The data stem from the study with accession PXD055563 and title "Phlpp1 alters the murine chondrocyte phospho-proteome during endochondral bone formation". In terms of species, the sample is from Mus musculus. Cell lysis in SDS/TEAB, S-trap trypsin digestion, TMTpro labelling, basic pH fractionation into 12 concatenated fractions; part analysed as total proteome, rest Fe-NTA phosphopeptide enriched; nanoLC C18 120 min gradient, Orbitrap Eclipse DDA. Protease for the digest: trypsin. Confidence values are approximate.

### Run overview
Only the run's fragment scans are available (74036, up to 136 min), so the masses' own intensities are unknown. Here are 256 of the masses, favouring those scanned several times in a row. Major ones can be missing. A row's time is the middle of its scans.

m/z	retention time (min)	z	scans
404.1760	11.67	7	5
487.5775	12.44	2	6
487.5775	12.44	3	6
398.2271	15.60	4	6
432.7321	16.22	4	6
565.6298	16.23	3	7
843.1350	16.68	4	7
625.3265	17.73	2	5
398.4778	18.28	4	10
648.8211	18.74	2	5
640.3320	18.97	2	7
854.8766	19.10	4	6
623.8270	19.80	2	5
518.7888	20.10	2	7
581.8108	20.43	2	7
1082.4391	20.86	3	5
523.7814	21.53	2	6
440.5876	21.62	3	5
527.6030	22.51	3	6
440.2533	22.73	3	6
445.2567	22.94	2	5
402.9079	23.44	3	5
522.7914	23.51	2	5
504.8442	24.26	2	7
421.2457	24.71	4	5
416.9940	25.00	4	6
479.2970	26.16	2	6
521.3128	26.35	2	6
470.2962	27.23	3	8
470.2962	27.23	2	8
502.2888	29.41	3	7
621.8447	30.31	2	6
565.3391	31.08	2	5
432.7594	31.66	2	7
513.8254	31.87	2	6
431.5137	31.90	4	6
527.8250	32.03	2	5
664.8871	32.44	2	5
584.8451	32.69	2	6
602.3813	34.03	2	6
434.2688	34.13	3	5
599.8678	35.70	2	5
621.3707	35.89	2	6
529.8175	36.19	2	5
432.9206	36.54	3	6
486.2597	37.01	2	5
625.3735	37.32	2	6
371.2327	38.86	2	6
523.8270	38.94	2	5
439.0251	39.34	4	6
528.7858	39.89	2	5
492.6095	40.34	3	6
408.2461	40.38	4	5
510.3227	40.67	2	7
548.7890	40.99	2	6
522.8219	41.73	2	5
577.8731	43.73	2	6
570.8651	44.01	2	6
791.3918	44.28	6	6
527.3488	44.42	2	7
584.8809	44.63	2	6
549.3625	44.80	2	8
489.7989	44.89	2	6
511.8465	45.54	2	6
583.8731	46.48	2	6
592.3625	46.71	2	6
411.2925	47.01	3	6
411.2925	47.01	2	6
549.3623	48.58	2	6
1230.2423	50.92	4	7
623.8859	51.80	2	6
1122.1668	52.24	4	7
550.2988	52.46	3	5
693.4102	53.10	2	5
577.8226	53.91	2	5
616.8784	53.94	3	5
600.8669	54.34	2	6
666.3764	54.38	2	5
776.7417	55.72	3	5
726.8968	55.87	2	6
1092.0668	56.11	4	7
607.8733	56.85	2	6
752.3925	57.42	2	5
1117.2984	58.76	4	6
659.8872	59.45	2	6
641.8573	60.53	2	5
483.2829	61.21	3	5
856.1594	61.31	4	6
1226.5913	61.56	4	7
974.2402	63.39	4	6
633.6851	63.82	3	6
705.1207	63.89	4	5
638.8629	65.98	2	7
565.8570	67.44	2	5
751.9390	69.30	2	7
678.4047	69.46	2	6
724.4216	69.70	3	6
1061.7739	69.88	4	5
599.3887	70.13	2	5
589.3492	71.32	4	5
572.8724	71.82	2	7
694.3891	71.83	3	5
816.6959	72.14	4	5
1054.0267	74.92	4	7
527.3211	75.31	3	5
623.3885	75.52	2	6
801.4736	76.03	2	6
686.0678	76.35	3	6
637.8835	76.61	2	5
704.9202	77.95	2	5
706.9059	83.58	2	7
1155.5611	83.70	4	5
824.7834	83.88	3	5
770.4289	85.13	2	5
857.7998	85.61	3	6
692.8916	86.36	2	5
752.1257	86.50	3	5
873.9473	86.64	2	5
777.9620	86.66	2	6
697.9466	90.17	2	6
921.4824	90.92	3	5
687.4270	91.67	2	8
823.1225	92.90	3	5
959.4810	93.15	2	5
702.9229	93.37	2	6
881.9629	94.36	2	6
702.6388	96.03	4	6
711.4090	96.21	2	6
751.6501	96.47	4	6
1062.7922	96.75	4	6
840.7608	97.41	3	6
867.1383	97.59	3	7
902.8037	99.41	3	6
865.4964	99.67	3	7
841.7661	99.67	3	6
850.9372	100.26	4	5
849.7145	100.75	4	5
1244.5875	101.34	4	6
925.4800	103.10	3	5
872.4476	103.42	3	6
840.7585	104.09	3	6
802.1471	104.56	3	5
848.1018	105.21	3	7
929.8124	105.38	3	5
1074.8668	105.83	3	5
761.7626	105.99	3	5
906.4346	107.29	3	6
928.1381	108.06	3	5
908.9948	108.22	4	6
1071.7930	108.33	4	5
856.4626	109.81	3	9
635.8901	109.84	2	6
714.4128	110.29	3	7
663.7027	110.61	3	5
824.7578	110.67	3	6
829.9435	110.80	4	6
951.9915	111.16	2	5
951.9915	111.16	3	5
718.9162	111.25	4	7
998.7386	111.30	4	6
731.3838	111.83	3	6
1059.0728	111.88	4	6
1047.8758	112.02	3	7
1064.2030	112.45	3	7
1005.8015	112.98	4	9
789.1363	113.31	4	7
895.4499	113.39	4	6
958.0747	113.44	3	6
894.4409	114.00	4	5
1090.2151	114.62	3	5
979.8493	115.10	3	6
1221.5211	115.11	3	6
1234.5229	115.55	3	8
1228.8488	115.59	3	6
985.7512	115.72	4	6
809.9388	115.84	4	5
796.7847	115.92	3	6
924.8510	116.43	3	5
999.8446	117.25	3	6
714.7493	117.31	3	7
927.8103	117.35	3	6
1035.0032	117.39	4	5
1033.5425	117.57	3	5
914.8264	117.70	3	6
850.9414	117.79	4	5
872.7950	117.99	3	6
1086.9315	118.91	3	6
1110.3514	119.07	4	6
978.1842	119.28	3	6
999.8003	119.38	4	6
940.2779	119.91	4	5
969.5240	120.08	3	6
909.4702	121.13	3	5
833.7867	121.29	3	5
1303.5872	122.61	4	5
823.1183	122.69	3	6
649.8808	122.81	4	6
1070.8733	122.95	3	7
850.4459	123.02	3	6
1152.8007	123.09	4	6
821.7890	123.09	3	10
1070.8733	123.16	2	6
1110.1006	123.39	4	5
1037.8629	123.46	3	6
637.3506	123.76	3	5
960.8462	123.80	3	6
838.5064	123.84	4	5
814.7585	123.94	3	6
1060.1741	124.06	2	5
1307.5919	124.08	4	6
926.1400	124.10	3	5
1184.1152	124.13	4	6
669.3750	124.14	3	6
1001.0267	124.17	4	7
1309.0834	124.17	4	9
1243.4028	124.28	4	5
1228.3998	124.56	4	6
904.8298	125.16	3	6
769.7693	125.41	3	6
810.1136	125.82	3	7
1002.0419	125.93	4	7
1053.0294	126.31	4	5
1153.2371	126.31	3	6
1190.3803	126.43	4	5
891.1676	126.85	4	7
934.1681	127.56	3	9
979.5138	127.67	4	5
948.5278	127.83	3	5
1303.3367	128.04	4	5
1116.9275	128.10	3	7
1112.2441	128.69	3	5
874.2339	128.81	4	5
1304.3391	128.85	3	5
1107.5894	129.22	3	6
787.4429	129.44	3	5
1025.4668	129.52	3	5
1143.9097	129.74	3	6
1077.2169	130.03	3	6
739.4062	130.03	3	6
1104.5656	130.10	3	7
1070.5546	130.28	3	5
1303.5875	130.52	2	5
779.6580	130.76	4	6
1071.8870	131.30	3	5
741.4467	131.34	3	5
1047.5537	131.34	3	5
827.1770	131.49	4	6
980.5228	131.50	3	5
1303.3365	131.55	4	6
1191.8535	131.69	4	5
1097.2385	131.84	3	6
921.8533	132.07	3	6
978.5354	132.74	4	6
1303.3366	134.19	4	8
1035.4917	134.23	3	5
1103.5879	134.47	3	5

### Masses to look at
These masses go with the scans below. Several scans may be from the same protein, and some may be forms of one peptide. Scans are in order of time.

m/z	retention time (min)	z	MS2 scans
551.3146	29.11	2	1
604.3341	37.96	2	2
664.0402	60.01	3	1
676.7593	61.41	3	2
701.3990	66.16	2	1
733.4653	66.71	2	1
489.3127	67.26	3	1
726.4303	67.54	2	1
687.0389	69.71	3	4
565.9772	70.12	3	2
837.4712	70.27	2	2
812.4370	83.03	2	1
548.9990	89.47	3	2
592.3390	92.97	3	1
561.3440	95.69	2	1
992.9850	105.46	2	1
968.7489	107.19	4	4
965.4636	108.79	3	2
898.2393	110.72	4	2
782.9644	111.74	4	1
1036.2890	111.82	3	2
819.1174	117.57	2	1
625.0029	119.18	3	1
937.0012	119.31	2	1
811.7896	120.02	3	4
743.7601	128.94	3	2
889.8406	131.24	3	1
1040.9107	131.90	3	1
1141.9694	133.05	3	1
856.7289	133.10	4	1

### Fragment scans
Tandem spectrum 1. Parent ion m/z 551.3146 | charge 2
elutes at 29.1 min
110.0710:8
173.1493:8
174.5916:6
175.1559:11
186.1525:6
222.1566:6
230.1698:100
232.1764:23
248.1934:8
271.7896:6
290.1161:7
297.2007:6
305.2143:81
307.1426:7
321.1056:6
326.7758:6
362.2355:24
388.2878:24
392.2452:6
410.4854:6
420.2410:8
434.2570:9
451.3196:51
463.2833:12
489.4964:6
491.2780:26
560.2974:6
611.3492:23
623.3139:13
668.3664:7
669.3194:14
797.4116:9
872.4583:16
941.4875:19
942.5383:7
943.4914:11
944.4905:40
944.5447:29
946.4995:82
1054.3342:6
Top hit: unknown

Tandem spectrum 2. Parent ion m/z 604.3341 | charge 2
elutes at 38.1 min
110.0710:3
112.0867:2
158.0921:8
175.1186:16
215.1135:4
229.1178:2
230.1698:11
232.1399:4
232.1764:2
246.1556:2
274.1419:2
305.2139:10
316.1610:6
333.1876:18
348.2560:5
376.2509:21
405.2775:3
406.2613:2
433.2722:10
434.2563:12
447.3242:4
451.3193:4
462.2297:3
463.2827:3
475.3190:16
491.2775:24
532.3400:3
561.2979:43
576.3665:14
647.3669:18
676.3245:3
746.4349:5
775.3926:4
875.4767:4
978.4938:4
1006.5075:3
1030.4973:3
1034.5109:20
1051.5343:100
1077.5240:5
Top hit: [+304.2071]-QVDVETGR
Estimated confidence: firm, 99%
From: MKIAA0187 protein (Bms1, Q6ZQH0)
Assignments: {"R-NH3 immonium": 112.0867, "y1-NH3": 158.0921, "y1": 175.1186, "y2-NH3": 215.1135, "y2": 232.1399, "intact tag": 305.2139, "y3-NH3": 316.1610, "y3": 333.1876, "a1": 405.2775, "b1": 433.2722, "y4": 462.2297, "b2": 532.3400, "y5": 561.2979, "b3": 647.3669, "y6": 676.3245, "b4": 746.4349, "y7": 775.3926, "b5": 875.4767}

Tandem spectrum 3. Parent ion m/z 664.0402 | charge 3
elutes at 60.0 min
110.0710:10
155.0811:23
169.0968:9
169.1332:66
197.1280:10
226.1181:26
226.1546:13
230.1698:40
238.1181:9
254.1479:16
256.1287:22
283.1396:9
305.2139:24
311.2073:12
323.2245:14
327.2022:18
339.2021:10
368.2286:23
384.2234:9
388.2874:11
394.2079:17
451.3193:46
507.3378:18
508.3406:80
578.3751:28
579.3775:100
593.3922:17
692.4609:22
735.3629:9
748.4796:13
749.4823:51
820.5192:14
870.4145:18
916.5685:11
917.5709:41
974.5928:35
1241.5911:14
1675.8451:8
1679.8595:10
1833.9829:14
Top hit: [+304.2071]-WEDDK[+304.2071]DAAK[+304.2071]
Estimated confidence: good, 90%
From: MKIAA0187 protein (Bms1, Q6ZQH0)
Assignments: {"intact tag": 305.2139, "y1": 451.3193, "y3": 593.3922, "b3": 735.3629}

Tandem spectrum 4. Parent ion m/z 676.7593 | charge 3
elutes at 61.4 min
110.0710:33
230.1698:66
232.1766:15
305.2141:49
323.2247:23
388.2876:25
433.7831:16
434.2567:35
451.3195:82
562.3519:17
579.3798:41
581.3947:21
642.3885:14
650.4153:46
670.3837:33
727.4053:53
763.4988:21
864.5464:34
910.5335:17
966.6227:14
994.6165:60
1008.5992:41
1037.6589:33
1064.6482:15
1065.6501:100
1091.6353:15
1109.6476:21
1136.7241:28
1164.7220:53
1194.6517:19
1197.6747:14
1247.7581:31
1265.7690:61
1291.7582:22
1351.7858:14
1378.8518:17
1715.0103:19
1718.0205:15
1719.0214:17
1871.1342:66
Top hit: [+304.2071]-K[+304.2071]EQAVTLAQK[+304.2071]
Estimated confidence: firm, 99%
From: Succinate--CoA ligase [ADP-forming] subunit beta, mitochondrial (Sucla2, Q9Z2I9)
Assignments: {"intact tag": 305.2141, "b2^2": 433.7831, "y1": 451.3195, "y2-NH3": 562.3519, "y2": 579.3798, "y3": 650.4153, "y4": 763.4988, "y5": 864.5464, "a3": 966.6227, "b3": 994.6165, "a4": 1037.6589, "b4": 1065.6501, "a5": 1136.7241, "b5": 1164.7220, "b6-H2O": 1247.7581, "b6": 1265.7690, "y9": 1291.7582, "b7": 1378.8518}

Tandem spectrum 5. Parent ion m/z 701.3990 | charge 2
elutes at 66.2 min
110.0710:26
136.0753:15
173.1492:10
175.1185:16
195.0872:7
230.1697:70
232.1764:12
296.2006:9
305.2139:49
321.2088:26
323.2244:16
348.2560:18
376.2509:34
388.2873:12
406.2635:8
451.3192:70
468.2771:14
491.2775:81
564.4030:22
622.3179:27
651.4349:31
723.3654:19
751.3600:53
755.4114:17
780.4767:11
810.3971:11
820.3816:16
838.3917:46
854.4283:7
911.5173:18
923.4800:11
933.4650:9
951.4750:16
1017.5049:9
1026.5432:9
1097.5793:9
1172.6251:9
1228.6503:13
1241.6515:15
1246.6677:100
Top hit: [+304.2071]-ADMESLK[+304.2071]
Estimated confidence: firm, 99%
From: Matrilin-3 (Matn3, O35701)
Assignments: {"intact tag": 305.2139, "a1": 348.2560, "b1": 376.2509, "y1": 451.3192, "b2": 491.2775, "y2": 564.4030, "b3": 622.3179, "y3": 651.4349, "a4": 723.3654, "b4": 751.3600, "y4": 780.4767, "a5": 810.3971, "b5-H2O": 820.3816, "b5": 838.3917, "y5": 911.5173, "a6": 923.4800, "b6-H2O": 933.4650, "b6": 951.4750, "y6": 1026.5432}

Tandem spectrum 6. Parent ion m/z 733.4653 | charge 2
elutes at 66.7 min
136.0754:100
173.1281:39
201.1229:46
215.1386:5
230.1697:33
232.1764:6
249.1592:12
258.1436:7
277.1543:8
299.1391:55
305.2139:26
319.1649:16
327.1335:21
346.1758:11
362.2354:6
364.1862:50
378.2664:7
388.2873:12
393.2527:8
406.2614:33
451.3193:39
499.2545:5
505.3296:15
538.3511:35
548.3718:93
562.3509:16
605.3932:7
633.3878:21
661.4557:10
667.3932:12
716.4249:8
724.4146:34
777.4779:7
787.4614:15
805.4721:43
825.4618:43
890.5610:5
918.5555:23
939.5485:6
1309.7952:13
Top hit: [+304.2071]-TVGATALPK[+304.2071]
Estimated confidence: firm, 99%
From: T-complex protein 1 subunit theta (Cct8, P42932)
Assignments: {"intact tag": 305.2139, "a1": 378.2664, "b1": 406.2614, "y1": 451.3193, "b2": 505.3296, "y2": 548.3718, "b3": 562.3509, "a4": 605.3932, "b4": 633.3878, "y3": 661.4557, "b5-H2O": 716.4249, "a6": 777.4779, "b6-H2O": 787.4614, "b6": 805.4721, "a7": 890.5610, "b7": 918.5555}

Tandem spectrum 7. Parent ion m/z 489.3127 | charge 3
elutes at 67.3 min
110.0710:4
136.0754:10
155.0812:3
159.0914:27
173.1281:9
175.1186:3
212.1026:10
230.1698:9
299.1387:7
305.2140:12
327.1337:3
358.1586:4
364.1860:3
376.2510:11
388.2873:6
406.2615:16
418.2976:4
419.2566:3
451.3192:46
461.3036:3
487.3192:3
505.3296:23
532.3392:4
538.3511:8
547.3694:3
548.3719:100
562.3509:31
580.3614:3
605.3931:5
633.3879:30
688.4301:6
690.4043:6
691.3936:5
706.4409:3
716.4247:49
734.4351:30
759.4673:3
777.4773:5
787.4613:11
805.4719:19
Same neutral mass as scan 6, in a different charge state. The peaks in common include scan 6's b1, b2, b3, b4, b6, y1 and y2.
Top hit: [+304.2071]-TVGATALPK[+304.2071]
Estimated confidence: firm, 99%
From: T-complex protein 1 subunit theta (Cct8, P42932)
Assignments: {"intact tag": 305.2140, "b1": 406.2615, "y1": 451.3192, "b2-H2O": 487.3192, "b2": 505.3296, "y2": 548.3719, "b3": 562.3509, "a4": 605.3931, "b4": 633.3879, "a5": 706.4409, "b5-H2O": 716.4247, "b5": 734.4351, "a6": 777.4773, "b6-H2O": 787.4613, "b6": 805.4719}

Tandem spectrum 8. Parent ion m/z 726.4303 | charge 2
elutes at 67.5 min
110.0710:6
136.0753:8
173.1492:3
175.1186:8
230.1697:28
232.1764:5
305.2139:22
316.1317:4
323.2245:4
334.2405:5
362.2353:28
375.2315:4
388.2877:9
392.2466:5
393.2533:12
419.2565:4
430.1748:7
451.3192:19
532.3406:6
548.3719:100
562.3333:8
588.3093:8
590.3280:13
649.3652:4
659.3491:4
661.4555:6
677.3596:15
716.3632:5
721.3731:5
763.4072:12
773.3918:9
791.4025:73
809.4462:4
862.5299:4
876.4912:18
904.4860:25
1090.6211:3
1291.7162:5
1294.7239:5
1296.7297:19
Top hit: [+304.2071]-GPMSNIPK[+304.2071]
Estimated confidence: firm, 99%
From: Matrilin-3 (Matn3, O35701)
Assignments: {"intact tag": 305.2139, "internal-PMS": 316.1317, "a1": 334.2405, "b1": 362.2353, "internal-PMSN": 430.1748, "y1": 451.3192, "y2": 548.3719, "a3": 562.3333, "b3": 590.3280, "a4": 649.3652, "b4-H2O": 659.3491, "y3": 661.4555, "b4": 677.3596, "a5": 763.4072, "b5-H2O": 773.3918, "b5": 791.4025, "y5": 862.5299, "a6": 876.4912, "b6": 904.4860, "y7": 1090.6211}

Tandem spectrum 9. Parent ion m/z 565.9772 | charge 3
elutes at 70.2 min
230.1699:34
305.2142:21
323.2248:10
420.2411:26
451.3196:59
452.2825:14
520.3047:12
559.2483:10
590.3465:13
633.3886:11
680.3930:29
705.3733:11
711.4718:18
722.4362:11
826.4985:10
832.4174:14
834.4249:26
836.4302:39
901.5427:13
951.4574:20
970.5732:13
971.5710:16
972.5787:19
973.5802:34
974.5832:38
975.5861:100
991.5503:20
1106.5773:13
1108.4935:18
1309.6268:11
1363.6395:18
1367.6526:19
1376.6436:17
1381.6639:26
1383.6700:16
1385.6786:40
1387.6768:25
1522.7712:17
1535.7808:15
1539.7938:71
Top hit: unidentified

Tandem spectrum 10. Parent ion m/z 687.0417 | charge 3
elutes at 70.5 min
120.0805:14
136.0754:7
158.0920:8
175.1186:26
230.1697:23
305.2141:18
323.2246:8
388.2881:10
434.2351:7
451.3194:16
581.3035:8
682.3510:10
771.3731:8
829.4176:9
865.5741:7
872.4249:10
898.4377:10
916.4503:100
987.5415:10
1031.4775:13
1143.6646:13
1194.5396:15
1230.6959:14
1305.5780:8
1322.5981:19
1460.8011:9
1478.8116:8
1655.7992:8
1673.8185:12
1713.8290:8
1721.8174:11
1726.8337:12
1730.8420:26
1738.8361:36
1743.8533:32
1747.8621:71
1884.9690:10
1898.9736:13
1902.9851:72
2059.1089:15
Top hit: [+304.2071]-K[+304.2071]QYDSFTFTASR
Estimated confidence: firm, 99%
From: Transmembrane emp24 domain-containing protein 7 (Tmed7, D3YZZ5)
Assignments: {"F immonium": 120.0805, "Y immonium": 136.0754, "y1-NH3": 158.0920, "y1": 175.1186, "intact tag": 305.2141, "y4": 434.2351, "y5": 581.3035, "y6": 682.3510, "y7": 829.4176, "b2": 865.5741, "y8-H2O": 898.4377, "y8": 916.4503, "y9": 1031.4775, "b4": 1143.6646, "y10": 1194.5396, "b5": 1230.6959, "y11-NH3": 1305.5780, "y11": 1322.5981, "b7-H2O": 1460.8011, "b7": 1478.8116, "parent": 2059.1089}

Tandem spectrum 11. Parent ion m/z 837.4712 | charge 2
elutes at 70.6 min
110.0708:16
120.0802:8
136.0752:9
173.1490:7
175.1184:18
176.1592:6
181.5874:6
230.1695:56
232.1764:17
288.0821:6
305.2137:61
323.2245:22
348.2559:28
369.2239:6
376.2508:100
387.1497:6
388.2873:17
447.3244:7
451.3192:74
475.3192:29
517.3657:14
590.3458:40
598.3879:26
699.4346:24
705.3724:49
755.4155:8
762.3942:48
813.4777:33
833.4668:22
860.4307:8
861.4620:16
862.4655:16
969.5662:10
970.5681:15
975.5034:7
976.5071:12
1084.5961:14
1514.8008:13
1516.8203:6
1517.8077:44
Top hit: [+304.2071]-AVDDGVNTFK[+304.2071]
Estimated confidence: firm, 99%
From: T-complex protein 1 subunit theta (Cct8, P42932)
Assignments: {"F immonium": 120.0802, "internal-DDG": 288.0821, "intact tag": 305.2137, "a1": 348.2559, "b1": 376.2508, "internal-VDDG": 387.1497, "a2": 447.3244, "y1": 451.3192, "b2": 475.3192, "b3": 590.3458, "y2": 598.3879, "y3": 699.4346, "b4": 705.3724, "b5": 762.3942, "y4": 813.4777, "a6": 833.4668, "b6": 861.4620, "b6 M+1": 862.4655, "y6": 969.5662, "b7": 975.5034, "y7": 1084.5961}

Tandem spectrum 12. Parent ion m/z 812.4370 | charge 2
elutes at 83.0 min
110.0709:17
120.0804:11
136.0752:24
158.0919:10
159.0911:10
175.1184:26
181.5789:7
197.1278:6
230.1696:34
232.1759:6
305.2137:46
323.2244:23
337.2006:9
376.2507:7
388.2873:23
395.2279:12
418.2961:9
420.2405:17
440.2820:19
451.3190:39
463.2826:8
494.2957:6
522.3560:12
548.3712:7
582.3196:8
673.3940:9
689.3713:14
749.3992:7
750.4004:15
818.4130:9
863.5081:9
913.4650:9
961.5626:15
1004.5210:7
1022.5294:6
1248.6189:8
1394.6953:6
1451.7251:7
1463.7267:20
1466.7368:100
Top hit: [+304.2071]-ASITEESWLGAR
Estimated confidence: firm, 99%
From: Nuclear factor of activated T-cells, cytoplasmic 1 (Nfatc1, O88942)
Assignments: {"y1-NH3": 158.0919, "W immonium": 159.0911, "y1": 175.1184, "intact tag": 305.2137, "b1": 376.2507, "b2": 463.2826, "a3": 548.3712, "y6": 689.3713, "y7": 818.4130, "b7-H2O": 1004.5210, "b7": 1022.5294, "y11": 1248.6189}

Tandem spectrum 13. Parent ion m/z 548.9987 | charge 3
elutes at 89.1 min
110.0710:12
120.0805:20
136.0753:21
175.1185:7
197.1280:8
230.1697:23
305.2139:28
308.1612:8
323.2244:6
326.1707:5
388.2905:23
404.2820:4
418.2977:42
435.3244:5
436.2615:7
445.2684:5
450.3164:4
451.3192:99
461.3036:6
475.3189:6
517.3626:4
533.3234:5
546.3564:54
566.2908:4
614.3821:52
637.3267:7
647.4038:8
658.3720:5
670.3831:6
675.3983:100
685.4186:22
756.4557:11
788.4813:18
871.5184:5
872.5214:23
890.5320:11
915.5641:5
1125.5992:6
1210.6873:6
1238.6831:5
Top hit: [+304.2071]-LQELTAAYK[+304.2071]
Estimated confidence: firm, 99%
From: mRNA (2'-O-methyladenosine-N(6)-)-methyltransferase (Pcif1, P59114)
Assignments: {"Y immonium": 136.0753, "intact tag": 305.2139, "b1": 418.2977, "y1": 451.3192, "b2": 546.3564, "y2": 614.3821, "a3": 647.4038, "b3-NH3": 658.3720, "b3": 675.3983, "y3": 685.4186, "y4": 756.4557, "b4": 788.4813, "b5-H2O": 871.5184}

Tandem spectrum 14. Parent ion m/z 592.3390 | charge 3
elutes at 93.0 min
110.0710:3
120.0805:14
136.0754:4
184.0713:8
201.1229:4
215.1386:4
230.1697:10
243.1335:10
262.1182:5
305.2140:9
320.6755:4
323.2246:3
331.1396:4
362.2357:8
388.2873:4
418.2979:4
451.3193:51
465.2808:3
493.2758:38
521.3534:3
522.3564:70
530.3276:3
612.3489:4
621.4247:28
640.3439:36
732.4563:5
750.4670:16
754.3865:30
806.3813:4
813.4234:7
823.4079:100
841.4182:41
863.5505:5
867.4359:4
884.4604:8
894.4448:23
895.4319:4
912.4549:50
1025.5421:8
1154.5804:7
Top hit: [+304.2071]-GMFNSALEVAK[+304.2071]
Estimated confidence: firm, 99%
From: MKIAA0187 protein (Bms1, Q6ZQH0)
Assignments: {"F immonium": 120.0805, "internal-LE-CO": 215.1386, "internal-LE": 243.1335, "internal-FN": 262.1182, "intact tag": 305.2140, "b1": 362.2357, "y1": 451.3193, "a2": 465.2808, "b2": 493.2758, "y2": 522.3564, "a3": 612.3489, "y3": 621.4247, "b3": 640.3439, "y4-H2O": 732.4563, "y4": 750.4670, "b4": 754.3865, "a5": 813.4234, "b5-H2O": 823.4079, "b5": 841.4182, "y5": 863.5505, "a6": 884.4604, "b6-H2O": 894.4448, "b6-NH3": 895.4319, "b6": 912.4549, "b7": 1025.5421, "b8": 1154.5804}

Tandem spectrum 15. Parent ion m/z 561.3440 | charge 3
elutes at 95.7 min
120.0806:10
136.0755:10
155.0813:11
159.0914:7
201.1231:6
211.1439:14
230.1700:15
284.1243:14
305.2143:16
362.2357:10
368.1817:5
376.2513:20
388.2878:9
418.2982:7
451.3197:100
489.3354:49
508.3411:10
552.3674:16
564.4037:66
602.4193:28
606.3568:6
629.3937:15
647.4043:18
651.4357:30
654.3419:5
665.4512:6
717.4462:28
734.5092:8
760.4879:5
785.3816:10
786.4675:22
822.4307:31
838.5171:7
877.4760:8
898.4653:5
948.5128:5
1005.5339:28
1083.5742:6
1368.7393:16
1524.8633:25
Top hit: [+304.2071]-AIIDC[+57.0215]AGILK[+304.2071]
Estimated confidence: firm, 99%
From: Nuclear factor of activated T-cells, cytoplasmic 1 (Nfatc1, O88942)
Assignments: {"intact tag": 305.2143, "b1": 376.2513, "y1": 451.3197, "b2": 489.3354, "y2": 564.4037, "b3": 602.4193, "b4": 717.4462, "y4": 734.5092, "b5": 877.4760, "b6": 948.5128, "b7": 1005.5339}

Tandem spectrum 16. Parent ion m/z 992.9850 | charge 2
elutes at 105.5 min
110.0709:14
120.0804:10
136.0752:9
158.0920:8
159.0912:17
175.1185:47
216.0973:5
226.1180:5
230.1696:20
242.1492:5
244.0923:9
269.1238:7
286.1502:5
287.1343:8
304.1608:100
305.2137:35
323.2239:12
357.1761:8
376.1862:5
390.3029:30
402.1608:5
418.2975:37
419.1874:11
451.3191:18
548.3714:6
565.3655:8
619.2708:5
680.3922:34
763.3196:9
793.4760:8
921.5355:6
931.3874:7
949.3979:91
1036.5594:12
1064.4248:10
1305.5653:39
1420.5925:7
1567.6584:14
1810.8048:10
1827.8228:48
Top hit: [+304.2071]-IFDLQDWSQEDER
Estimated confidence: firm, 99%
From: Succinate--CoA ligase [ADP-forming] subunit beta, mitochondrial (Sucla2, Q9Z2I9)
Assignments: {"F immonium": 120.0804, "y1-NH3": 158.0920, "W immonium": 159.0912, "y1": 175.1185, "internal-SQ": 216.0973, "internal-LQ": 242.1492, "internal-QD": 244.0923, "y2-H2O": 286.1502, "y2-NH3": 287.1343, "y2": 304.1608, "intact tag": 305.2137, "internal-DLQ": 357.1761, "internal-FDL": 376.1862, "a1": 390.3029, "y3-NH3": 402.1608, "b1": 418.2975, "y3": 419.1874, "b2": 565.3655, "b3": 680.3922, "y6": 763.3196, "b4": 793.4760, "b5": 921.5355, "y7-H2O": 931.3874, "y7": 949.3979, "b6": 1036.5594, "y8": 1064.4248, "y10": 1305.5653, "y11": 1420.5925, "y12": 1567.6584}

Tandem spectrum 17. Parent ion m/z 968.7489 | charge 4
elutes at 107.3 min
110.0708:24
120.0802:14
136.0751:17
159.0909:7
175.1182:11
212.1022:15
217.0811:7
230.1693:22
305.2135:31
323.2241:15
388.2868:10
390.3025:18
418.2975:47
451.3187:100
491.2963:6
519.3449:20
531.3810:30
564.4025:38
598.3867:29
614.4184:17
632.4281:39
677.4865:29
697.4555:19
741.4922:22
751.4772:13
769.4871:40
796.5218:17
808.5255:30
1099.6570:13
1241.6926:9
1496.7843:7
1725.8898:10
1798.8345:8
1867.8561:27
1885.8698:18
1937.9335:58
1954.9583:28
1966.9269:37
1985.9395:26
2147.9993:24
Top hit: [+304.2071]-LTPPVQEEMGHC[+57.0215]DSVYLSEVGDTQVVVFK[+304.2071]
Estimated confidence: good, 90%
From: T-complex protein 1 subunit theta (Cct8, P42932)
Assignments: {"H immonium": 110.0708, "F immonium": 120.0802, "Y immonium": 136.0751, "internal-SE": 217.0811, "intact tag": 305.2135, "a1": 390.3025, "b1": 418.2975, "y1": 451.3187, "b2": 519.3449, "y2": 598.3867, "y3": 697.4555, "y4": 796.5218, "b13": 1798.8345, "b14-H2O": 1867.8561, "b14": 1885.8698, "b15-H2O": 1966.9269, "b16": 2147.9993}

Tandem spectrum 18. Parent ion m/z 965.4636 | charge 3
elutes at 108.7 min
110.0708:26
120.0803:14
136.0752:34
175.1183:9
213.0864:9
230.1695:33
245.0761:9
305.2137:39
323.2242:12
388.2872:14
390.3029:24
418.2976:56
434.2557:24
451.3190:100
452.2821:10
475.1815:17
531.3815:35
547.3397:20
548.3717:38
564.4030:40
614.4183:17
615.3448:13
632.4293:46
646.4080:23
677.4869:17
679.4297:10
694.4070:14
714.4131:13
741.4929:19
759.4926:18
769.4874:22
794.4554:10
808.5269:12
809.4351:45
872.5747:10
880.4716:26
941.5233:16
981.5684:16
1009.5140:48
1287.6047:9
Top hit: [+304.2071]-ELFDAEYDEGESTYFDDLK[+304.2071]
Estimated confidence: firm, 99%
From: MKIAA0187 protein (Bms1, Q6ZQH0)
Assignments: {"F immonium": 120.0803, "Y immonium": 136.0752, "internal-DE": 245.0761, "intact tag": 305.2137, "b1": 434.2557, "y1": 451.3190, "b2": 547.3397, "y2": 564.4030, "y3": 679.4297, "b3": 694.4070, "y4": 794.4554, "b4": 809.4351, "b5": 880.4716, "y5": 941.5233, "b6": 1009.5140, "b8": 1287.6047}

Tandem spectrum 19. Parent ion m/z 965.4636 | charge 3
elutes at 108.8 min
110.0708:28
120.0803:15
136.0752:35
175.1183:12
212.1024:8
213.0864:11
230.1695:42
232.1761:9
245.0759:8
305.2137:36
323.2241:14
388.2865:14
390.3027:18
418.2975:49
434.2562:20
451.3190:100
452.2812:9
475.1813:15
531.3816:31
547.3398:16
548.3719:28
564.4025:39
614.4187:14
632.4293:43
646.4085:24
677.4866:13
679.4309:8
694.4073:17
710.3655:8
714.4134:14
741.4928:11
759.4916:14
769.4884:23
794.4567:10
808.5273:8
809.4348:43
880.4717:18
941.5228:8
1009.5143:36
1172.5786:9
Same precursor as scan 18 and at about the same time. The peaks in common include scan 18's b4, b5, b6, y1, y2, y3, y4 and y5.
Top hit: [+304.2071]-ELFDAEYDEGESTYFDDLK[+304.2071]
Estimated confidence: firm, 99%
From: MKIAA0187 protein (Bms1, Q6ZQH0)
Assignments: {"F immonium": 120.0803, "Y immonium": 136.0752, "internal-DE": 245.0759, "intact tag": 305.2137, "b1": 434.2562, "y1": 451.3190, "b2": 547.3398, "y2": 564.4025, "y3": 679.4309, "b3": 694.4073, "y4": 794.4567, "b4": 809.4348, "b5": 880.4717, "y5": 941.5228, "b6": 1009.5143, "b7": 1172.5786}

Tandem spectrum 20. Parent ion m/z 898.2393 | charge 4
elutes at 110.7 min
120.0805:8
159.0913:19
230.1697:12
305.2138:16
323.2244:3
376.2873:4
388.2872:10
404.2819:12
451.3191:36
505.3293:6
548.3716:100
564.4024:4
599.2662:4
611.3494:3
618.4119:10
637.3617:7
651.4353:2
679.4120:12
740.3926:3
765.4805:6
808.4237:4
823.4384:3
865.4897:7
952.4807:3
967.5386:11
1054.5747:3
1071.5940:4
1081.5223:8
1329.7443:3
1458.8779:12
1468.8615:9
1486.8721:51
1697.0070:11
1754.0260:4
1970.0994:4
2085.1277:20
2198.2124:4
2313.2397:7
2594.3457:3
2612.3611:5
Top hit: [+304.2071]-VTLFSDSK[+304.2071]PLGSEDIDNQGLWMPK[+304.2071]
Estimated confidence: firm, 99%
From: MKIAA0187 protein (Bms1, Q6ZQH0)
Assignments: {"F immonium": 120.0805, "W immonium": 159.0913, "intact tag": 305.2138, "a1": 376.2873, "b1": 404.2819, "y1": 451.3191, "b2": 505.3293, "y2": 548.3716, "internal-PLGSED": 599.2662, "b3": 618.4119, "y3": 679.4120, "b4": 765.4805, "y4": 865.4897, "b6": 967.5386, "b7": 1054.5747, "a8": 1458.8779, "b8-H2O": 1468.8615, "b8": 1486.8721, "b10": 1697.0070, "b11": 1754.0260, "b13": 1970.0994, "b14": 2085.1277, "b15": 2198.2124, "b16": 2313.2397, "b19-H2O": 2594.3457, "b19": 2612.3611}

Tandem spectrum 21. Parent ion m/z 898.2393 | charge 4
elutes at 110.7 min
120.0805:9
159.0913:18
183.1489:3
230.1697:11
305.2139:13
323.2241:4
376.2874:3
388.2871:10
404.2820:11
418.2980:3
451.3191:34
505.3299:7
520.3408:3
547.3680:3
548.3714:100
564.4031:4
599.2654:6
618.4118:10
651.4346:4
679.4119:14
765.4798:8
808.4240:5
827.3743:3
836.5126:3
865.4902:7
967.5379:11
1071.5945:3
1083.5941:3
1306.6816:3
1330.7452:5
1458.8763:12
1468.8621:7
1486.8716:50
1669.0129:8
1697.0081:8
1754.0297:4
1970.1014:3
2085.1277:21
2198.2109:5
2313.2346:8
The same precursor as scan 20 and at about the same time. Recurring here: that scan's b13, b14, b15, b16, y1, y2, y3 and y4.
Top hit: [+304.2071]-VTLFSDSK[+304.2071]PLGSEDIDNQGLWMPK[+304.2071]
Estimated confidence: firm, 99%
From: MKIAA0187 protein (Bms1, Q6ZQH0)
Assignments: {"F immonium": 120.0805, "W immonium": 159.0913, "intact tag": 305.2139, "a1": 376.2874, "b1": 404.2820, "y1": 451.3191, "b2": 505.3299, "internal-SK[+304.2071]": 520.3408, "y2": 548.3714, "internal-PLGSED": 599.2654, "b3": 618.4118, "y3": 679.4119, "b4": 765.4798, "y4": 865.4902, "b6": 967.5379, "b19^2": 1306.6816, "a8": 1458.8763, "b8-H2O": 1468.8621, "b8": 1486.8716, "a10": 1669.0129, "b10": 1697.0081, "b11": 1754.0297, "b13": 1970.1014, "b14": 2085.1277, "b15": 2198.2109, "b16": 2313.2346}

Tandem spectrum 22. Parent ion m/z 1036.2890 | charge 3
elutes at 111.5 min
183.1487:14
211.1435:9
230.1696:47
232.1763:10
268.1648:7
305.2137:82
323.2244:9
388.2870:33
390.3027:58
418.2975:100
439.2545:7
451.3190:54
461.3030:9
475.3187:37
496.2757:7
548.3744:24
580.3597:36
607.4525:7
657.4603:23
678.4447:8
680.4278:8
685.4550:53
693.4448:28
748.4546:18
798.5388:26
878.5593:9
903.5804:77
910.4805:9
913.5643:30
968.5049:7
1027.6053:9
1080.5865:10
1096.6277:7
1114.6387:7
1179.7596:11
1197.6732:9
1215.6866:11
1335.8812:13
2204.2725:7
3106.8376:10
Top hit: [+304.2071]-IGPILDNSTLQSEVK[+304.2071]PILEK[+304.2071]
Estimated confidence: firm, 99%
From: Serine/threonine-protein phosphatase 2A 65 kDa regulatory subunit A alpha isoform (Ppp2r1a, Q76MZ3)
Assignments: {"internal-PI-CO": 183.1487, "internal-PI": 211.1435, "internal-GPI": 268.1648, "intact tag": 305.2137, "a1": 390.3027, "b1": 418.2975, "internal-PILD": 439.2545, "y1": 451.3190, "b2": 475.3187, "y2": 580.3597, "a4": 657.4603, "b4": 685.4550, "y3": 693.4448, "internal-SEVK[+304.2071]": 748.4546, "b5": 798.5388, "y5": 903.5804, "b6": 913.5643, "b7": 1027.6053, "b8-H2O": 1096.6277, "b8": 1114.6387, "b9-H2O": 1197.6732, "b9": 1215.6866, "y6": 1335.8812, "b15": 2204.2725, "parent": 3106.8376}

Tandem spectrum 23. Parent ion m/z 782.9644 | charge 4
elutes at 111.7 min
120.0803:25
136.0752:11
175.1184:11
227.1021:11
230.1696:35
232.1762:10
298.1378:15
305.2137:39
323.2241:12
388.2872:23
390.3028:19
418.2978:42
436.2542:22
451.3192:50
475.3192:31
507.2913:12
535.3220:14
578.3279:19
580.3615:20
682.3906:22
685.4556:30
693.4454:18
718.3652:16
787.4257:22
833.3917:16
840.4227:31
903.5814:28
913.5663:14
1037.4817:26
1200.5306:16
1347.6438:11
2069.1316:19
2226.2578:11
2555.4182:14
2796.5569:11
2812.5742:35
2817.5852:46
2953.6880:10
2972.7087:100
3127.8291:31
Top hit: [+304.2071]-IGPILDNSTLQSEVK[+304.2071]PILEK[+304.2071] plus a sodium ion in place of a proton (+21.982 Da), site not determined
Estimated confidence: tentative, 40%
From: Serine/threonine-protein phosphatase 2A 65 kDa regulatory subunit A alpha isoform (Ppp2r1a, Q76MZ3), if the peptide is right
Assignments: {"intact tag": 305.2137, "a1": 390.3028, "b1": 418.2978, "y1": 451.3192, "b2": 475.3192, "y2": 580.3615, "b4": 685.4556, "y3": 693.4454, "y5": 903.5814, "b6": 913.5663, "b15": 2226.2578}

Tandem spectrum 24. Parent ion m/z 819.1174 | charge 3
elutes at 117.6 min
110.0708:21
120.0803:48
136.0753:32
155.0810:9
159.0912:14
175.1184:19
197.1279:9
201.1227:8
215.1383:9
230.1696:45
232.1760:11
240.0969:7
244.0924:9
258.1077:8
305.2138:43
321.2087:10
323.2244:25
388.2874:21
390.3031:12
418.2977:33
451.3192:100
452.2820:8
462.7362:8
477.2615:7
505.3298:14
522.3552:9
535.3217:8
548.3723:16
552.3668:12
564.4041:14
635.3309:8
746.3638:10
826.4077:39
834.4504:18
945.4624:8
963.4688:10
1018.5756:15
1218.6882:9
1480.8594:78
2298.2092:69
Top hit: not identified

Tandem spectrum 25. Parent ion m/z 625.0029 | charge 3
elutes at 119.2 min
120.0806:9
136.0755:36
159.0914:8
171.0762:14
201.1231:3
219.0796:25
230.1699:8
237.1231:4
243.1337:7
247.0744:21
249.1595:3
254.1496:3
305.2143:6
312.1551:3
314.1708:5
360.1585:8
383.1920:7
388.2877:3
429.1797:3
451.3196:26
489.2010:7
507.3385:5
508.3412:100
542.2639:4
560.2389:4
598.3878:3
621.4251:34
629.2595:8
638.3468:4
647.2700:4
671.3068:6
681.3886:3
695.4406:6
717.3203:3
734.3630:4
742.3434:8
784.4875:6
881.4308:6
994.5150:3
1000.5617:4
Top hit: DMLEASILDTYLGK[+304.2071]
Estimated confidence: firm, 99%
From: T-complex protein 1 subunit theta (Cct8, P42932)
Assignments: {"Y immonium": 136.0755, "internal-SI": 201.1231, "a2": 219.0796, "internal-LE": 243.1337, "b2": 247.0744, "intact tag": 305.2143, "internal-LEA": 314.1708, "b3": 360.1585, "y1": 451.3196, "b4": 489.2010, "y2": 508.3412, "b5": 560.2389, "y3": 621.4251, "b6-H2O": 629.2595, "b6": 647.2700, "b7-H2O": 742.3434, "y4": 784.4875, "y6": 1000.5617}

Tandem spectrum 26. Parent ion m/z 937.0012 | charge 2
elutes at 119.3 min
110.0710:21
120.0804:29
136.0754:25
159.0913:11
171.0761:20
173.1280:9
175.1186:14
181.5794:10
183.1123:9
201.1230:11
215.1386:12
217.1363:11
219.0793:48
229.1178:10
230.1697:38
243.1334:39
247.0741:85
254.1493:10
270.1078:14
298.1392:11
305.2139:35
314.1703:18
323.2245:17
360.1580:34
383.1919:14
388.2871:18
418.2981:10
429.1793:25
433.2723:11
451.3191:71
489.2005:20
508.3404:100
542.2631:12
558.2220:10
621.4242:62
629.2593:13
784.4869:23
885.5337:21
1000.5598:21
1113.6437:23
Same neutral mass as scan 25, in a different charge state and at about the same time. Recurring here: that scan's b2, b3, b4, y1, y2, y3, y4 and y6.
Top hit: DMLEASILDTYLGK[+304.2071]
Estimated confidence: firm, 99%
From: T-complex protein 1 subunit theta (Cct8, P42932)
Assignments: {"Y immonium": 136.0754, "internal-SI-CO": 173.1280, "internal-SI-H2O": 183.1123, "internal-SI": 201.1230, "internal-LE-CO": 215.1386, "a2": 219.0793, "internal-LD": 229.1178, "internal-LE": 243.1334, "b2": 247.0741, "intact tag": 305.2139, "internal-LEA": 314.1703, "b3": 360.1580, "y1": 451.3191, "b4": 489.2005, "y2": 508.3404, "y3": 621.4242, "b6-H2O": 629.2593, "y4": 784.4869, "y5": 885.5337, "y6": 1000.5598, "y7": 1113.6437}

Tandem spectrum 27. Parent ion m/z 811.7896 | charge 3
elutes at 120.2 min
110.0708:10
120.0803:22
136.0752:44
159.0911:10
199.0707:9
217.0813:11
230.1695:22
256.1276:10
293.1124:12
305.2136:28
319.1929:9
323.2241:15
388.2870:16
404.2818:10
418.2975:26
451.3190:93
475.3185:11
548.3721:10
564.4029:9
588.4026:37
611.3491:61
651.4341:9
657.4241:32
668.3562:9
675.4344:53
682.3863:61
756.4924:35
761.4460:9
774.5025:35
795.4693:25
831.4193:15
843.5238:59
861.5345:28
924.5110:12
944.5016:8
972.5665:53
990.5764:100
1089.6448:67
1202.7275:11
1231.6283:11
Top hit: [+304.2071]-IGLSVSEVISGYEIAC[+57.0215]K[+304.2071]
Estimated confidence: firm, 99%
From: T-complex protein 1 subunit theta (Cct8, P42932)
Assignments: {"Y immonium": 136.0752, "internal-SE-H2O": 199.0707, "internal-SE": 217.0813, "internal-YE": 293.1124, "intact tag": 305.2136, "b1": 418.2975, "y1": 451.3190, "b2": 475.3185, "b3": 588.4026, "y2": 611.3491, "b4-H2O": 657.4241, "b4": 675.4344, "y3": 682.3863, "b5-H2O": 756.4924, "b5": 774.5025, "y4": 795.4693, "b6-H2O": 843.5238, "b6": 861.5345, "y5": 924.5110, "b7-H2O": 972.5665, "b7": 990.5764, "b8": 1089.6448, "b9": 1202.7275, "y8": 1231.6283}

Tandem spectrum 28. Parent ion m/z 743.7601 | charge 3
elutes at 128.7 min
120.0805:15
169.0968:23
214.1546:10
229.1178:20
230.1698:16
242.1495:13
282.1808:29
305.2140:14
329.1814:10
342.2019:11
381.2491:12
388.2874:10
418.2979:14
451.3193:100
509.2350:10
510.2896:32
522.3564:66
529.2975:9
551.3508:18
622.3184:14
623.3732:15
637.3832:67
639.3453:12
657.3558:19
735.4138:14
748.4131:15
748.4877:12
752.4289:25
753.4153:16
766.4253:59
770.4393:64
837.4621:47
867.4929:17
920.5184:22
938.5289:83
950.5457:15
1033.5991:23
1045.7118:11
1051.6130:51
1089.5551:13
Top hit: QLSQSLLPAIVELAEDAK[+304.2071]
Estimated confidence: firm, 99%
From: Serine/threonine-protein phosphatase 2A 65 kDa regulatory subunit A alpha isoform (Ppp2r1a, Q76MZ3) (or a close relative)
Assignments: {"internal-PA": 169.0968, "a2": 214.1546, "internal-VE": 229.1178, "b2": 242.1495, "internal-LPA": 282.1808, "intact tag": 305.2140, "b3": 329.1814, "internal-IVE": 342.2019, "internal-PAIV": 381.2491, "y1": 451.3193, "internal-PAIVE": 510.2896, "y2": 522.3564, "internal-PAIVEL": 623.3732, "y3": 637.3832, "b6-H2O": 639.3453, "b6": 657.3558, "y4-H2O": 748.4131, "b7-H2O": 752.4289, "b7-NH3": 753.4153, "y4": 766.4253, "b7": 770.4393, "y5": 837.4621, "b8": 867.4929, "b9-H2O": 920.5184, "b9": 938.5289, "y6": 950.5457, "b10-H2O": 1033.5991, "b10": 1051.6130}

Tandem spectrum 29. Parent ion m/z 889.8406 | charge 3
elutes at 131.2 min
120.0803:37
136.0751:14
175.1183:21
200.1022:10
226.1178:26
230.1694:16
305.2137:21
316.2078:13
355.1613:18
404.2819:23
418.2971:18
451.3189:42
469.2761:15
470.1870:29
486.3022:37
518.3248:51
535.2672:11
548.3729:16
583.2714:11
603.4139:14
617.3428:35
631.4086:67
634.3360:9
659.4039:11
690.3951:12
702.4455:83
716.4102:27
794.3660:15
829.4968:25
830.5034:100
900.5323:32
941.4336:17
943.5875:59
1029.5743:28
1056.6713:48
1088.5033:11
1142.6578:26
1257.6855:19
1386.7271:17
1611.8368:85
Top hit: [+304.2071]-VNIAQLLPQEDLEALVMPTLR
Estimated confidence: firm, 99%
From: Serine/threonine-protein phosphatase 2A 65 kDa regulatory subunit A alpha isoform (Ppp2r1a, Q76MZ3)
Assignments: {"y1": 175.1183, "internal-AQ": 200.1022, "internal-PQ": 226.1178, "intact tag": 305.2137, "internal-PQE": 355.1613, "b1": 404.2819, "y4-NH3": 469.2761, "internal-PQED": 470.1870, "y4": 486.3022, "b2": 518.3248, "internal-PQEDL": 583.2714, "a3": 603.4139, "y5": 617.3428, "b3": 631.4086, "b4": 702.4455, "y6": 716.4102, "y7": 829.4968, "b5": 830.5034, "y8": 900.5323, "b6": 943.5875, "y9": 1029.5743, "b7": 1056.6713, "y10": 1142.6578, "y11": 1257.6855, "y12": 1386.7271, "y14": 1611.8368}

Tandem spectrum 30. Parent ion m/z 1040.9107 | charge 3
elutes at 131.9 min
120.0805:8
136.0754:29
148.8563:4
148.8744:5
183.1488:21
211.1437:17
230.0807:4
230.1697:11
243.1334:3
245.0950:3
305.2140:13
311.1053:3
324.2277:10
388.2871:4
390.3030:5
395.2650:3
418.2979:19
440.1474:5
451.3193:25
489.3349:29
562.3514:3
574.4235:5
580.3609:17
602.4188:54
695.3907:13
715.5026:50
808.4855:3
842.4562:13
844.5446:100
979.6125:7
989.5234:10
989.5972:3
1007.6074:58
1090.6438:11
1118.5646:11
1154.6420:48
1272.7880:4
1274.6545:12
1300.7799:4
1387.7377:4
Top hit: [+304.2071]-LAIIEYM[+15.9949]PLLAGQLGVEFFDEK[+304.2071]
Estimated confidence: firm, 99%
From: Serine/threonine-protein phosphatase 2A 65 kDa regulatory subunit A alpha isoform (Ppp2r1a, Q76MZ3) (or a close relative)
Assignments: {"F immonium": 120.0805, "Y immonium": 136.0754, "internal-PL-CO": 183.1488, "internal-PL": 211.1437, "internal-IE": 243.1334, "internal-M[+15.9949]P": 245.0950, "intact tag": 305.2140, "internal-YM[+15.9949]": 311.1053, "internal-PLL": 324.2277, "a1": 390.3030, "internal-PLLA": 395.2650, "b1": 418.2979, "internal-EYM[+15.9949]": 440.1474, "y1": 451.3193, "b2": 489.3349, "y2-H2O": 562.3514, "a3": 574.4235, "y2": 580.3609, "b3": 602.4188, "y3": 695.3907, "b4": 715.5026, "y4": 842.4562, "b5": 844.5446, "a6": 979.6125, "y5": 989.5234, "b6-H2O": 989.5972, "b6": 1007.6074, "b7-CH4SO": 1090.6438, "y6": 1118.5646, "b7": 1154.6420, "y8": 1274.6545, "b9-CH4SO": 1300.7799, "y9": 1387.7377}

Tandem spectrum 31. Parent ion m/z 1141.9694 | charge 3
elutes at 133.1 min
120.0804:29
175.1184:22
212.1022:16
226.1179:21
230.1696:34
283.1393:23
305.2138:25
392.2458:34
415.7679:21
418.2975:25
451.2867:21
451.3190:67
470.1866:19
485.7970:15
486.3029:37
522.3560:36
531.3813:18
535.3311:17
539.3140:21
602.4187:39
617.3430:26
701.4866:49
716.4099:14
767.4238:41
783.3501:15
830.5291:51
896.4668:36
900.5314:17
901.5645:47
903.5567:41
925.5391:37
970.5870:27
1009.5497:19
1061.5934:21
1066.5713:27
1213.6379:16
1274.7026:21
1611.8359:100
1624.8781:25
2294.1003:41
Relative to scan 29, this peptide measures about 756.39 Da heavier. The peaks in common include scan 29's y1, y4, y5, y6, y8 and y14. Moved by the same mass: that scan's b2 to 1274.7026 (b9 here).
Top hit: [+304.2071]-LLAVEAC[+57.0215]VNIAQLLPQEDLEALVMPTLR
Estimated confidence: firm, 99%
From: Serine/threonine-protein phosphatase 2A 65 kDa regulatory subunit A alpha isoform (Ppp2r1a, Q76MZ3)
Assignments: {"y1": 175.1184, "internal-PQ": 226.1179, "intact tag": 305.2138, "b1": 418.2975, "internal-PQED": 470.1866, "y4": 486.3029, "b2": 531.3813, "b3": 602.4187, "y5": 617.3430, "b4": 701.4866, "y6": 716.4099, "b5": 830.5291, "y8": 900.5314, "b6": 901.5645, "b7": 1061.5934, "b9": 1274.7026, "y14": 1611.8359}

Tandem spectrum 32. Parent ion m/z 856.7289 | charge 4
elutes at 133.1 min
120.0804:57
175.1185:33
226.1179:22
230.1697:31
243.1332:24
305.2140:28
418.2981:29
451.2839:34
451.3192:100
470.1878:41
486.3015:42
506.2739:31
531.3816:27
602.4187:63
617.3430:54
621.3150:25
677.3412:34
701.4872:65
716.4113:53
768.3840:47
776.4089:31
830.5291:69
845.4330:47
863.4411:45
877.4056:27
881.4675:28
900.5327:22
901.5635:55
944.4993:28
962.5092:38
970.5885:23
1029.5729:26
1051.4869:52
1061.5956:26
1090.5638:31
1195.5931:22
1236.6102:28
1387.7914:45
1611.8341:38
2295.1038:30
Same neutral mass as scan 31, in a different charge state and at about the same time. Shared peaks include scan 31's b6, b7, y1, y4, y5, y6, y8 and y14.
Top hit: [+304.2071]-LLAVEAC[+57.0215]VNIAQLLPQEDLEALVMPTLR
Estimated confidence: firm, 99%
From: Serine/threonine-protein phosphatase 2A 65 kDa regulatory subunit A alpha isoform (Ppp2r1a, Q76MZ3)
Assignments: {"y1": 175.1185, "internal-PQ": 226.1179, "internal-LE": 243.1332, "intact tag": 305.2140, "b1": 418.2981, "internal-PQED": 470.1878, "y4": 486.3015, "b2": 531.3816, "b3": 602.4187, "y5": 617.3430, "b4": 701.4872, "y6": 716.4113, "b5": 830.5291, "y8": 900.5327, "b6": 901.5635, "y9": 1029.5729, "b7": 1061.5956, "b10": 1387.7914, "y14": 1611.8341}

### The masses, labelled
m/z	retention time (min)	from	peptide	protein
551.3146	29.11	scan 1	unknown	-
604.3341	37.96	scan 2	[+304.2071]-QVDVETGR	Bms1
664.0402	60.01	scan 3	[+304.2071]-WEDDK[+304.2071]DAAK[+304.2071]	Bms1
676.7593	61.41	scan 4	[+304.2071]-K[+304.2071]EQAVTLAQK[+304.2071]	Sucla2
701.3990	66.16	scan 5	[+304.2071]-ADMESLK[+304.2071]	Matn3
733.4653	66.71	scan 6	[+304.2071]-TVGATALPK[+304.2071]	Cct8
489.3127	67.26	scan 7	[+304.2071]-TVGATALPK[+304.2071]	Cct8
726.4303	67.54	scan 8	[+304.2071]-GPMSNIPK[+304.2071]	Matn3
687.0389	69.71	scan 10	[+304.2071]-K[+304.2071]QYDSFTFTASR	Tmed7
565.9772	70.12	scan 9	unknown	-
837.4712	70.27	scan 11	[+304.2071]-AVDDGVNTFK[+304.2071]	Cct8
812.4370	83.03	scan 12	[+304.2071]-ASITEESWLGAR	Nfatc1
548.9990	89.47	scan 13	[+304.2071]-LQELTAAYK[+304.2071]	Pcif1
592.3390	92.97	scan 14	[+304.2071]-GMFNSALEVAK[+304.2071]	Bms1
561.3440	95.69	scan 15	[+304.2071]-AIIDC[+57.0215]AGILK[+304.2071]	Nfatc1
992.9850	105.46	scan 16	[+304.2071]-IFDLQDWSQEDER	Sucla2
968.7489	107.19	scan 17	[+304.2071]-LTPPVQEEMGHC[+57.0215]DSVYLSEVGDTQVVVFK[+304.2071]	Cct8
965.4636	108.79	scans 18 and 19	[+304.2071]-ELFDAEYDEGESTYFDDLK[+304.2071]	Bms1
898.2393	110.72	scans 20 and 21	[+304.2071]-VTLFSDSK[+304.2071]PLGSEDIDNQGLWMPK[+304.2071]	Bms1
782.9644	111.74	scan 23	[+304.2071]-IGPILDNSTLQSEVK[+304.2071]PILEK[+304.2071] with a sodium ion in place of a proton (+21.982 Da) (unlocalised) (only a guess)	Ppp2r1a, if the peptide is right
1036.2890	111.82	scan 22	[+304.2071]-IGPILDNSTLQSEVK[+304.2071]PILEK[+304.2071]	Ppp2r1a
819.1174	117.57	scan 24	unknown	-
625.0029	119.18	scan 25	DMLEASILDTYLGK[+304.2071]	Cct8
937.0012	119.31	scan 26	DMLEASILDTYLGK[+304.2071]	Cct8
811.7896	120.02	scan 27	[+304.2071]-IGLSVSEVISGYEIAC[+57.0215]K[+304.2071]	Cct8
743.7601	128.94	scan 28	QLSQSLLPAIVELAEDAK[+304.2071]	Ppp2r1a (or a close relative)
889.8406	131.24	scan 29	[+304.2071]-VNIAQLLPQEDLEALVMPTLR	Ppp2r1a
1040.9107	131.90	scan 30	[+304.2071]-LAIIEYM[+15.9949]PLLAGQLGVEFFDEK[+304.2071]	Ppp2r1a (or a close relative)
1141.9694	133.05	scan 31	[+304.2071]-LLAVEAC[+57.0215]VNIAQLLPQEDLEALVMPTLR	Ppp2r1a
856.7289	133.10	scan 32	[+304.2071]-LLAVEAC[+57.0215]VNIAQLLPQEDLEALVMPTLR	Ppp2r1a

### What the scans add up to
- Scans 2, 3, 14, 18, 19, 20 and 21: 5 peptides of MKIAA0187 protein (Bms1, Q6ZQH0). These scans cover residues 397-420, 424-431, 769-777, 841-859 and 1052-1062 of its 1287 residues.
- Scans 4 and 16: 2 peptides of Succinate--CoA ligase [ADP-forming] subunit beta, mitochondrial (Sucla2, Q9Z2I9). These scans cover residues 216-225 and 288-300 of its 463 residues.
- Scans 5 and 8: 2 peptides of Matrilin-3 (Matn3, O35701). These scans cover residues 177-184 and 220-226 of its 481 residues.
- Scans 6, 7, 11, 17, 25, 26 and 27: 5 peptides of T-complex protein 1 subunit theta (Cct8, P42932). These scans cover residues 121-137, 327-364, 391-400 and 491-504 of its 548 residues.
- Scans 12 and 15: 2 peptides of Nuclear factor of activated T-cells, cytoplasmic 1 (Nfatc1, O88942). These scans cover residues 246-257 and 530-539 of its 717 residues.
- Scans 22, 28, 29, 30, 31 and 32: 5 peptides of Serine/threonine-protein phosphatase 2A 65 kDa regulatory subunit A alpha isoform (Ppp2r1a, Q76MZ3). These scans cover residues 222-249, 399-416, 421-442 and 547-566 of its 589 residues. 2 of the peptides could also come from a close relative. Scan 23 may belong here too.